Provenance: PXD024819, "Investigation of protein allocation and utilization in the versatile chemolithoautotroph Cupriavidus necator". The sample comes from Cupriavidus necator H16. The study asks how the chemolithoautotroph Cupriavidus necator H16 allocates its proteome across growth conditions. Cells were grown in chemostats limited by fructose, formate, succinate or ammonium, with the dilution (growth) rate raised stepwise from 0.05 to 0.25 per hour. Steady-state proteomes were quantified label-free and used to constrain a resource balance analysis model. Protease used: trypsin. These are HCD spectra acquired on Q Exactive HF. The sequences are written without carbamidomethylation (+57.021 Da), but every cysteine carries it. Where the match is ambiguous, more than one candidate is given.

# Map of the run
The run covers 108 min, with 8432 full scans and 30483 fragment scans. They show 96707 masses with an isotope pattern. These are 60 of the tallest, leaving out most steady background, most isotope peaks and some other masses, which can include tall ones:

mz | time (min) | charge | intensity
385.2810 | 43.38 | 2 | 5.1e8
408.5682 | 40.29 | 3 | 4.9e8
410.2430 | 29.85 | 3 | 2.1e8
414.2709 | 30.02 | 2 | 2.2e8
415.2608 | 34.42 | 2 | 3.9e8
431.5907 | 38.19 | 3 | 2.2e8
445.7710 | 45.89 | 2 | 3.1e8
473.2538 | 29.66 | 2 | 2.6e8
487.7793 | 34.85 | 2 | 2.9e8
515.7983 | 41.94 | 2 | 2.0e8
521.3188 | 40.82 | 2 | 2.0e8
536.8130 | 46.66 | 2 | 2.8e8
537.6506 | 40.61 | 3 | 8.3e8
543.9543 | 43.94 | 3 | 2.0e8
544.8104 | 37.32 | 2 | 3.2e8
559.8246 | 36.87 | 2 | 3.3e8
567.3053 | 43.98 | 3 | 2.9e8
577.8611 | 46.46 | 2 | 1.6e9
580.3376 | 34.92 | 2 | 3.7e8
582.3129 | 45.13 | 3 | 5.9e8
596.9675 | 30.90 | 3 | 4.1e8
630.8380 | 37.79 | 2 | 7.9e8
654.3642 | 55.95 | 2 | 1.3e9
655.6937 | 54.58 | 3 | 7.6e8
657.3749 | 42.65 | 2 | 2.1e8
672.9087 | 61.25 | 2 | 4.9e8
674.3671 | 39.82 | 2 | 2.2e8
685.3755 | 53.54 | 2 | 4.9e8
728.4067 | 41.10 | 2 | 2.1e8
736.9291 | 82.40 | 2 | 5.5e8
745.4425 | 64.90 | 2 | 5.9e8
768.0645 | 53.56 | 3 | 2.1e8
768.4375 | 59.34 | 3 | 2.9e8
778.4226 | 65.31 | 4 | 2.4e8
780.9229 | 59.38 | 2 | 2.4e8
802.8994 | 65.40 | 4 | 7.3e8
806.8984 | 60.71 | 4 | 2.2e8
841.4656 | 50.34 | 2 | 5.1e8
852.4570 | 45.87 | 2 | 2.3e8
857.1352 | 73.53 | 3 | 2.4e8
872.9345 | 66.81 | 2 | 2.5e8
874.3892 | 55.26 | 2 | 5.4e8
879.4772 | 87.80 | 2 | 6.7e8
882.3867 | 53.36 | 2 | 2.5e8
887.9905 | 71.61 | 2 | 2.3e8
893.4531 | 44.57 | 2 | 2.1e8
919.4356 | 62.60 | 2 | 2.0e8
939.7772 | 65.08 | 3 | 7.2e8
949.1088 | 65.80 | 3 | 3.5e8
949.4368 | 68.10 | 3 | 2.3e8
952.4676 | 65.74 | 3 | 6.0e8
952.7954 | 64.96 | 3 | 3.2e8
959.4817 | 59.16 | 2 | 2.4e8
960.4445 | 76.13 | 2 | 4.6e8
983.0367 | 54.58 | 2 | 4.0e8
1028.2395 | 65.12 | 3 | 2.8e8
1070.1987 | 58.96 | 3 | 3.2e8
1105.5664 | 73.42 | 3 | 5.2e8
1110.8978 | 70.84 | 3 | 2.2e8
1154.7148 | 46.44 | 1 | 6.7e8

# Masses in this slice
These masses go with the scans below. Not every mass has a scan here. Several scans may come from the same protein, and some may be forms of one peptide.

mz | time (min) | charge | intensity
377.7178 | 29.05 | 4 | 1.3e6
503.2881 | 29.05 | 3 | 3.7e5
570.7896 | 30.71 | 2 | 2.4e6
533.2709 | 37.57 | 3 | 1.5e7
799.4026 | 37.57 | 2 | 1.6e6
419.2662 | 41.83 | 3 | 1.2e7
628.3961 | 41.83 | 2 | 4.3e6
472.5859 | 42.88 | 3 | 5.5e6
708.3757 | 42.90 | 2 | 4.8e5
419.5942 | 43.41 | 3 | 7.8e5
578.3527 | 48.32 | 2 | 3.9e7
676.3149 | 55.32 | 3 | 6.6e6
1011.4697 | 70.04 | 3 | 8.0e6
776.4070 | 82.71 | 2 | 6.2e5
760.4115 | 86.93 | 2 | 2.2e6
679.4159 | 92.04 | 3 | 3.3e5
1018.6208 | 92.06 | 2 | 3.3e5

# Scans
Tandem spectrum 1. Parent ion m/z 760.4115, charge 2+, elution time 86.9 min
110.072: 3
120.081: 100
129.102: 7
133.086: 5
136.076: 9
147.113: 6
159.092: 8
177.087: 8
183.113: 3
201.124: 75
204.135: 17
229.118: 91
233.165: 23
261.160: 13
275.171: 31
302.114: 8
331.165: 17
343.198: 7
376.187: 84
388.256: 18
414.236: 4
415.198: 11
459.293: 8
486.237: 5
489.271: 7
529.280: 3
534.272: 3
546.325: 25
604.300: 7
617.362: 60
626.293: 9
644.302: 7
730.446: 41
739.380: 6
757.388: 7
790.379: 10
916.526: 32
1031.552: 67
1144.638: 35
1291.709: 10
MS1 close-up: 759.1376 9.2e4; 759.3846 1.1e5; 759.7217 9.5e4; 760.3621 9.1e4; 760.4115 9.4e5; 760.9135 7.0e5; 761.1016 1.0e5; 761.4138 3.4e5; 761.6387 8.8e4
Peak labels: y1+ = 147.113 | y2+ = 204.135 | y3+ = 275.171 | y4+ = 388.256 | y5+ = 459.293 | y6+ = 546.325 | y7+ = 617.362 | y8+ = 730.446 | y9+ = 916.526 | y10+ = 1031.552 | y11+ = 1144.638 | y12+ = 1291.709 | b2+ = 229.118 | b3+ = 376.187 | b4+ = 489.271 | b5+ = 604.300 | b6+ = 790.379 | y1-H2O+ = 129.102 | a2+ = 201.124 | internal LF-CO = 233.165 | internal LF = 261.160 | internal DW = 302.114 | internal IASA = 343.198 | internal LDW = 415.198 | internal DWIA = 486.237 | imm(F) = 120.081 | imm(W) = 159.092
Putative IDs:
#1 DLFLDWIASAIAGK	confident

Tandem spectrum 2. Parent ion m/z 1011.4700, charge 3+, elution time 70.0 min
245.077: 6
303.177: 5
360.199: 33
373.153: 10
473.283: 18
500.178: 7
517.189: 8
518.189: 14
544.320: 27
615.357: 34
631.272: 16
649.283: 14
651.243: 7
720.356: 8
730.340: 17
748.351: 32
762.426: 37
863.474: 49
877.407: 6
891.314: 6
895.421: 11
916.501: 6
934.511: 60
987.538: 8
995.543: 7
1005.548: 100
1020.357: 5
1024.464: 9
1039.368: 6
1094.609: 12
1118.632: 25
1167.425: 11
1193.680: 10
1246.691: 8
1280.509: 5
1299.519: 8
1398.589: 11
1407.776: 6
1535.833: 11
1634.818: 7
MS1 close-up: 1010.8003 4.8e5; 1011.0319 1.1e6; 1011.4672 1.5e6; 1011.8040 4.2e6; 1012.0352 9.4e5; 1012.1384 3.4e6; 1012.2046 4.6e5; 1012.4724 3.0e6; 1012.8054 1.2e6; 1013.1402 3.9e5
Peak labels: y2+ = 303.177 | y3+ = 360.199 | y4+ = 473.283 | y5+ = 544.320 | y6+ = 615.357 | y7+ = 762.426 | y8+ = 863.474 | y9+ = 934.511 | y10+ = 1005.548 | y11+ = 1118.632 | y12+ = 1246.691 | y16+ = 1634.818 | b6+ = 649.283 | b7+ = 748.351 | b8+ = 895.421 | b9+ = 1024.464 | b11+ = 1299.519 | b12+ = 1398.589 | y9-H2O+ = 916.501 | y10-H2O+ = 987.538 | b5-H2O+ = 518.189 | b6-H2O+ = 631.272 | b7-H2O+ = 730.340 | b8-H2O+ = 877.407 | a7+ = 720.356 | internal DE = 245.077
Putative IDs:
#1 EFGSDLVFECDVGSDEQIAATFAALGQR	confident

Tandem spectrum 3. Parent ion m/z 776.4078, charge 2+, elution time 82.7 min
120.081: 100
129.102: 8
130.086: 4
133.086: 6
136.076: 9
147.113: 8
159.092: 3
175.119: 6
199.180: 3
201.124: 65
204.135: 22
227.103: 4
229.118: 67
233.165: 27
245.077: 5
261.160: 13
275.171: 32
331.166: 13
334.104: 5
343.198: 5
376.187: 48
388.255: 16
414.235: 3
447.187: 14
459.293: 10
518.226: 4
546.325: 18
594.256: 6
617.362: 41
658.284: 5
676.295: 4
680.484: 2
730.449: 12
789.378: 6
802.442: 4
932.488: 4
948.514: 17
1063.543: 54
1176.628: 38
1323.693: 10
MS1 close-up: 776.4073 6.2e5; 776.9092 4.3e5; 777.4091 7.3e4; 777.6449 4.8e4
Compared with scan 1, this peptide measures about 31.99 Da heavier. The peaks in common include that scan's y1+, y2+, y3+, y4+, y5+, y6+, y7+ and y8+. Moved by the same mass: scan 1's y9+ to 948.514, y10+ to 1063.543, y11+ to 1176.628, y12+ to 1323.693.
Peak labels: y1+ = 147.113 | y2+ = 204.135 | y3+ = 275.171 | y4+ = 388.255 | y5+ = 459.293 | y6+ = 546.325 | y7+ = 617.362 | y8+ = 730.449 | y9+ = 948.514 | y10+ = 1063.543 | y11+ = 1176.628 | y12+ = 1323.693 | b2+ = 229.118 | b3+ = 376.187 | y1-H2O+ = 129.102 | y1-NH3+ = 130.086 | a2+ = 201.124 | internal LF-CO = 233.165 | internal LF = 261.160 | internal DW(diox) = 334.104 | internal IASA = 343.198 | internal LDW(diox) = 447.187 | internal DW(diox)IA = 518.226 | internal FLDW(diox) = 594.256 | imm(F) = 120.081 | imm(W) = 159.092
Putative IDs:
#1 DLFLDW(diox)IASAIAGK	fairly confident

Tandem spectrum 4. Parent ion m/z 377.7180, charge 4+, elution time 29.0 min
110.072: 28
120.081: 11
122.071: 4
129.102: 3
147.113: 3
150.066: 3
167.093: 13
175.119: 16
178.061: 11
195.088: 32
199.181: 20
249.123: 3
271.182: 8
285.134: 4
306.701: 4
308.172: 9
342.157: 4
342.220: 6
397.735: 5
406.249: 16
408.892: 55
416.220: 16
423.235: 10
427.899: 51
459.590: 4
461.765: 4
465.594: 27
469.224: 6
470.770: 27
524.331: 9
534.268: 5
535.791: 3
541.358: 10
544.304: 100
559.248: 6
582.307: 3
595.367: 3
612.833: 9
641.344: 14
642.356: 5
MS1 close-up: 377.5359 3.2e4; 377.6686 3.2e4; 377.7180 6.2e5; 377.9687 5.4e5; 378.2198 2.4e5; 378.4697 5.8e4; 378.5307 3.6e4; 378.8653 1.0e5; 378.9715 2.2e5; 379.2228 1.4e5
Peak labels: y1+ = 175.119 | y4+ = 541.358 | y4++ = 271.182 | y5++ = 306.701 | y6++ = 342.220 | y7++ = 406.249 | y8++ = 470.770 | y9++ = 544.304 | y10++ = 612.833 | y10+++ = 408.892 | y11++ = 641.344 | y11+++ = 427.899 | y12+++ = 465.594 | y4-NH3+ = 524.331 | y5-NH3+ = 595.367 | y7-NH3++ = 397.735 | y8-H2O++ = 461.765 | y9-NH3++ = 535.791 | a2+ = 199.181 | internal GH-CO = 167.093 | internal GH = 195.088 | internal HF = 285.134 | internal LGH = 308.172 | internal GHF = 342.157 | imm(H) = 110.072 | imm(F) = 120.081
Putative IDs:
#1 LLGHFEQAAPLRR	confident

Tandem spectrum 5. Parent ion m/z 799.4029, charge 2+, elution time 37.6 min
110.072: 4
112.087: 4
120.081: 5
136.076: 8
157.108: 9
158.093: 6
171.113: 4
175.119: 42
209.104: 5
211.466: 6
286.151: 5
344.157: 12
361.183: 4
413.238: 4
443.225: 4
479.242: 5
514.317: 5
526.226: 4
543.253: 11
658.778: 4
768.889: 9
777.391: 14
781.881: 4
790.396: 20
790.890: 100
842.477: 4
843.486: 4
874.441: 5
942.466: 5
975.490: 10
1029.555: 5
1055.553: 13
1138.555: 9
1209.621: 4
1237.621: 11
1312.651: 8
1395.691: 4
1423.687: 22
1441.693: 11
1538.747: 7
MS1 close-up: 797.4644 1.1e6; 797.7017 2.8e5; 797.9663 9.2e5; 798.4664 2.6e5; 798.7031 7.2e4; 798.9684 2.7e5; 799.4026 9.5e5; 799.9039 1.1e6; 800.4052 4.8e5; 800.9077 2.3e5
Peak labels: y1+ = 175.119 | y3+ = 361.183 | y8+ = 942.466 | y9+ = 1055.553 | y12+ = 1312.651 | y13+ = 1441.693 | b2+ = 286.151 | b5+ = 543.253 | b8+ = 874.441 | b9+ = 975.490 | b10+ = 1138.555 | b11+ = 1237.621 | b13+ = 1423.687 | y1-H2O+ = 157.108 | y1-NH3+ = 158.093 | y3-NH3+ = 344.157 | y4-NH3+ = 443.225 | b5-NH3+ = 526.226 | b9-H2O++ = 479.242 | a11+ = 1209.621 | a13+ = 1395.691 | precursor-H2O++ = 790.396 | precursor-NH3++ = 790.890 | imm(R-NH3) = 112.087 | imm(F) = 120.081 | imm(Y) = 136.076
Putative IDs:
#1 REGAELAFTYVGER	confident

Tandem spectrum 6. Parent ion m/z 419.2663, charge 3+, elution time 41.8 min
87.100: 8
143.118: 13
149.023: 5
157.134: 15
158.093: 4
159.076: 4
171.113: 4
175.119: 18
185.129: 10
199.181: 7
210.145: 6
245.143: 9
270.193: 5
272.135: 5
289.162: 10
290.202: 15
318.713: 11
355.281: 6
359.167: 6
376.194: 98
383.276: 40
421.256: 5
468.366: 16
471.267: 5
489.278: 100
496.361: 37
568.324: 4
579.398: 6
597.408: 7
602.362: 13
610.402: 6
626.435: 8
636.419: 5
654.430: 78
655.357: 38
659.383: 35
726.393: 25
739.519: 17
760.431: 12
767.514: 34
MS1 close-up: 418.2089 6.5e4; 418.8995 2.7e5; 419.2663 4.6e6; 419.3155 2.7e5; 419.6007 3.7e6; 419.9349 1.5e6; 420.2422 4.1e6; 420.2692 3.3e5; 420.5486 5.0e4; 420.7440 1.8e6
Peak labels: y1+ = 175.119 | y2+ = 289.162 | y3+ = 376.194 | y4+ = 489.278 | y4++ = 245.143 | y5+ = 602.362 | y6+ = 659.383 | y7+ = 760.431 | b2+ = 270.193 | b3+ = 383.276 | b4+ = 496.361 | b5+ = 597.408 | b6+ = 654.430 | b7+ = 767.514 | y1-NH3+ = 158.093 | y2-NH3+ = 272.135 | y3-NH3+ = 359.167 | y4-H2O+ = 471.267 | b5-H2O+ = 579.398 | b5-H2O++ = 290.202 | b6-H2O+ = 636.419 | b6-H2O++ = 318.713 | a3+ = 355.281 | a4+ = 468.366 | a6+ = 626.435 | a7+ = 739.519 | internal GL-CO = 143.118 | internal TG = 159.076 | internal GL = 171.113
Putative IDs:
#1 RILITGLLSNR	confident
Another precursor seems to contribute: IASFVFR (2+, m/z 420.24): b2+ = 185.129 | y3+ = 421.256 | y4+ = 568.324 | y5+ = 655.357 | y6+ = 726.393

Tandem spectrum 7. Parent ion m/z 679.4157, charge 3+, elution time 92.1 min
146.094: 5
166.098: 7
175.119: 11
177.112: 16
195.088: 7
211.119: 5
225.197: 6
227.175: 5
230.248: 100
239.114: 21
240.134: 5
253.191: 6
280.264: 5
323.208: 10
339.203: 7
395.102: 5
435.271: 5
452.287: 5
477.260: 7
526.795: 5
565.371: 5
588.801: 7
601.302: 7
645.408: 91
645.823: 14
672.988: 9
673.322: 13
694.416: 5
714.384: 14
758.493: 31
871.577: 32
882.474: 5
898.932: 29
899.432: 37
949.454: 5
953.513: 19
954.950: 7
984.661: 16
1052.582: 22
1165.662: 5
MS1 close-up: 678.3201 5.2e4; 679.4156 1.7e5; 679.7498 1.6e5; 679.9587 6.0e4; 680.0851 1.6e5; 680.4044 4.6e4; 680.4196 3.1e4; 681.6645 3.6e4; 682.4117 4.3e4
Peak labels: y1+ = 175.119 | y3+ = 435.271 | y5+ = 645.408 | y5++ = 323.208 | y6+ = 758.493 | y7+ = 871.577 | y8+ = 984.661 | b6+ = 601.302 | b7+ = 714.384 | b9+ = 882.474 | b10+ = 953.513 | b11+ = 1052.582 | b12+ = 1165.662 | internal LL = 227.175 | internal PAA = 240.134 | internal PAAV = 339.203 | internal PAAVL = 452.287 | internal PAAVLL = 565.371
Putative IDs:
#1 VGAMIEIPAAVLLLPLFLR	confident

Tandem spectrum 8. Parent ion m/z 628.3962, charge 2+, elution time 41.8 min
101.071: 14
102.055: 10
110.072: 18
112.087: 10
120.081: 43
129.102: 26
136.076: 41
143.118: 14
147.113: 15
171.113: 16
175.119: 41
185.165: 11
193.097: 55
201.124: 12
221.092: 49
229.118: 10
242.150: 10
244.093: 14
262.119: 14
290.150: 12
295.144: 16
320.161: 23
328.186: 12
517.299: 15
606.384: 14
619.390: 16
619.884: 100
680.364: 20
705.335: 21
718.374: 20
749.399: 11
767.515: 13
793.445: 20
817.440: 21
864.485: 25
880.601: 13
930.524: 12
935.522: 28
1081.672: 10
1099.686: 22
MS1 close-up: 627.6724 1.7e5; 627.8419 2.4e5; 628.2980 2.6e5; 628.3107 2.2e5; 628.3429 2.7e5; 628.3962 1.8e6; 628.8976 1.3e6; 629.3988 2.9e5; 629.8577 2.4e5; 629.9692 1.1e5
Peak labels: y1+ = 175.119 | y10+ = 1099.686 | b7+ = 767.515 | b8+ = 880.601 | b10+ = 1081.672 | precursor-H2O++ = 619.390 | precursor-NH3++ = 619.884 | imm(R-NH3) = 112.087
Putative IDs:
#1 RILITGLLSNR	fairly confident

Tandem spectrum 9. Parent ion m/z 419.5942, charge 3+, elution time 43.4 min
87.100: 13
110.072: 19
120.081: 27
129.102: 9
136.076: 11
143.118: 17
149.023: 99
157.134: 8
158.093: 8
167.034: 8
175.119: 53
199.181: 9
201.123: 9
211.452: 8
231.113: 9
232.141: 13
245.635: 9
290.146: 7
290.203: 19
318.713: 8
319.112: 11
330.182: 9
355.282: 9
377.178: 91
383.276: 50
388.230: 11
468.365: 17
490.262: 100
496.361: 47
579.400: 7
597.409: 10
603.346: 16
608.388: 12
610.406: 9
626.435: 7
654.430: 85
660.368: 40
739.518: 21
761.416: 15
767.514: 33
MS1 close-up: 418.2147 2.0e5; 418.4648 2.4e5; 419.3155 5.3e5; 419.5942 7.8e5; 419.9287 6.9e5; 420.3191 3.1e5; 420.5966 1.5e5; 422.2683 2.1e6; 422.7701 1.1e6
Relative to scan 6, the neutral mass is about 0.98 Da heavier. Recurring here: that scan's b3+, b4+, b5+, b6+, b7+ and y1+. Moved by the same mass, divided by the ion's charge: that scan's y2+ to 290.146, y3+ to 377.178, y4+ to 490.262, y4++ to 245.635, y5+ to 603.346.
Peak labels: y1+ = 175.119 | y2+ = 290.146 | y3+ = 377.178 | y4+ = 490.262 | y4++ = 245.635 | y5+ = 603.346 | y6+ = 660.368 | y7+ = 761.416 | b3+ = 383.276 | b4+ = 496.361 | b5+ = 597.409 | b6+ = 654.430 | b7+ = 767.514 | y1-NH3+ = 158.093 | b5-H2O+ = 579.400 | b5-H2O++ = 290.203 | b6-H2O++ = 318.713 | a3+ = 355.282 | a4+ = 468.365 | a6+ = 626.435 | a7+ = 739.518 | internal LS = 201.123
Putative IDs:
#1 RILITGLLSN(deam)R	confident

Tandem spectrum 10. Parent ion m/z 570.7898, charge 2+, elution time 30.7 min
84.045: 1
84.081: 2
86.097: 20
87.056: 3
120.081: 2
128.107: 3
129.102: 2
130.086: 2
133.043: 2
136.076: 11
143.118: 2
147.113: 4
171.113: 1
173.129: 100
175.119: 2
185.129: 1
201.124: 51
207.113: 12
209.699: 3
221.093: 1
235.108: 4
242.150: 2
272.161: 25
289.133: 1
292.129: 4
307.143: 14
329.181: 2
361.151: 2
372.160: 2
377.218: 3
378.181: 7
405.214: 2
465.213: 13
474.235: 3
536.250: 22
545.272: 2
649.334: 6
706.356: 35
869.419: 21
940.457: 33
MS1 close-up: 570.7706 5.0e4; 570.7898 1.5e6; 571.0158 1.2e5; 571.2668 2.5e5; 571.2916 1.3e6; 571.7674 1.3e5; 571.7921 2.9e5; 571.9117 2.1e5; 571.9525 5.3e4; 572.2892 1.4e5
Peak labels: y1+ = 147.113 | y2+ = 307.143 | y3+ = 378.181 | y4+ = 465.213 | y5+ = 536.250 | y6+ = 649.334 | y7+ = 706.356 | y8+ = 869.419 | y9+ = 940.457 | b2+ = 201.124 | b3+ = 272.161 | y1-H2O+ = 129.102 | y1-NH3+ = 130.086 | y2-H2O+ = 289.133 | y3-NH3+ = 361.151 | b5-H2O+ = 474.235 | a2+ = 173.129 | internal GI-CO = 143.118 | internal GI = 171.113 | internal IA = 185.129 | internal AY-CO = 207.113 | internal YG = 221.093 | internal AY = 235.108 | internal GIA = 242.150 | internal AYG = 292.129 | internal GIAS = 329.181 | internal IAYG = 405.214 | imm(K-NH3) = 84.081 | imm(L/I) = 86.097 | imm(C(cam)) = 133.043 | imm(Y) = 136.076
Putative IDs:
#1 SIAYGIASACK	confident

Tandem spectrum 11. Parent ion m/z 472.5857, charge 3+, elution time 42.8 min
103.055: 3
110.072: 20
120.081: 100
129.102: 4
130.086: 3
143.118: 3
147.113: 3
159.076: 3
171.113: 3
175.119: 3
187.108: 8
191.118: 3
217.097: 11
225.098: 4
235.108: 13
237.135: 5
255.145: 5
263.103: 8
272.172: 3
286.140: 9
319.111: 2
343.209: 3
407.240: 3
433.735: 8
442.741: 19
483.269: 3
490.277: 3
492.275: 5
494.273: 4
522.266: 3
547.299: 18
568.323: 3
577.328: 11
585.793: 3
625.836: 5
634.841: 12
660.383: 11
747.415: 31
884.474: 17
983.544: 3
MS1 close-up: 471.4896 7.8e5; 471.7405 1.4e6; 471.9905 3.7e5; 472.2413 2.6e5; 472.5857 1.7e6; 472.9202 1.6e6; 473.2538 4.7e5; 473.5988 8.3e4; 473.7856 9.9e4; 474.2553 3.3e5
Peak labels: y1+ = 175.119 | y2+ = 272.172 | y3+ = 343.209 | y4+ = 490.277 | y5+ = 547.299 | y6+ = 660.383 | y7+ = 747.415 | y8+ = 884.474 | y8++ = 442.741 | y9+ = 983.544 | y9++ = 492.275 | y11++ = 577.328 | y12++ = 634.841 | b2+ = 263.103 | y2-NH3+ = 255.145 | y8-H2O++ = 433.735 | y9-H2O++ = 483.269 | y11-H2O++ = 568.323 | y12-H2O++ = 625.836 | a2+ = 235.108 | internal GL-CO = 143.118 | internal GL = 171.113 | internal HS = 225.098 | internal VH = 237.135 | internal DGL = 286.140 | internal GLVH = 407.240 | imm(H) = 110.072 | imm(F) = 120.081
Putative IDs:
#1 FDGLVHSIGFAPR	confident

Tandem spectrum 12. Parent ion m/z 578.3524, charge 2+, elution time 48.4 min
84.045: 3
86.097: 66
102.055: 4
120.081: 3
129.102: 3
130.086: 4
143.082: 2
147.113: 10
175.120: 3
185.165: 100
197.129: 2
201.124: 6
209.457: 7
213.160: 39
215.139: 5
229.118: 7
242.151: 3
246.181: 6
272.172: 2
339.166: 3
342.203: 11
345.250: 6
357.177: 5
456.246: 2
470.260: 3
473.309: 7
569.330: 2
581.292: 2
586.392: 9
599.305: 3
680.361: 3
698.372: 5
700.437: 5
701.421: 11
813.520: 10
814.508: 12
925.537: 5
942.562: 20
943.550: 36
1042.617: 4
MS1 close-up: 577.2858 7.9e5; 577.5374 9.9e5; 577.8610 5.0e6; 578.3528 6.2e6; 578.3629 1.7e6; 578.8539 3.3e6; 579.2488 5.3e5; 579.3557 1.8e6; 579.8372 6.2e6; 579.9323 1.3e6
Peak labels: y1+ = 147.113 | y7+ = 701.421 | y8+ = 814.508 | y9+ = 943.550 | y10+ = 1042.617 | b2+ = 213.160 | b3+ = 342.203 | y1-H2O+ = 129.102 | y1-NH3+ = 130.086 | y9-H2O+ = 925.537 | a2+ = 185.165 | internal VE-CO = 201.124 | internal VE = 229.118 | imm(E-H2O) = 84.045 | imm(L/I) = 86.097 | imm(E) = 102.055
Putative IDs:
#1 IVELGEVVLGK	fairly confident

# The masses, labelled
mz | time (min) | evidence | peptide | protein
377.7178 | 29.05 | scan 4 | LLGHFEQAAPLRR | fabI1
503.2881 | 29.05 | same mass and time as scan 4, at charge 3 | LLGHFEQAAPLRR | fabI1
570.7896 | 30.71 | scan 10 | SIAYGIASACK | fabI1
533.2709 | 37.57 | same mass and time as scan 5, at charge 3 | REGAELAFTYVGER | fabI1
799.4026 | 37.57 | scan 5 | REGAELAFTYVGER | fabI1
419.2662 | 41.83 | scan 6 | RILITGLLSNR | fabI1
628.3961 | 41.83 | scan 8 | RILITGLLSNR | fabI1
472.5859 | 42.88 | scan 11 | FDGLVHSIGFAPR | fabI1
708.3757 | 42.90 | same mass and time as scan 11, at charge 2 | FDGLVHSIGFAPR | fabI1
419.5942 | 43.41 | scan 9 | RILITGLLSN(deam)R | fabI1
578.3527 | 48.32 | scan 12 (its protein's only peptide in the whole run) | IVELGEVVLGK | Ornithine cyclodeaminase (Q0K011) (rests on one peptide)
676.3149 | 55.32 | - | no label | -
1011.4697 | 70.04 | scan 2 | EFGSDLVFECDVGSDEQIAATFAALGQR | fabI1
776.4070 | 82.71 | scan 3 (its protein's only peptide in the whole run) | DLFLDW(diox)IASAIAGK | prpD2 (rests on one peptide)
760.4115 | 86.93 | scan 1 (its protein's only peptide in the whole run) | DLFLDWIASAIAGK | prpD2 (rests on one peptide)
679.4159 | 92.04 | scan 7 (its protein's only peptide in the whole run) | VGAMIEIPAAVLLLPLFLR | phbI (rests on one peptide)
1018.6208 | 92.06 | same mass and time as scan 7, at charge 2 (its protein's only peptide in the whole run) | VGAMIEIPAAVLLLPLFLR | phbI (rests on one peptide)

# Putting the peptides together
- Scans 2, 4, 5, 6, 8, 9, 10 and 11: 6 peptides of Enoyl-[acyl-carrier-protein] reductase [NADH] (fabI1, Q0K919). These scans cover residues 8-43, 54-81, 85-97 and 206-218 of its 262 residues.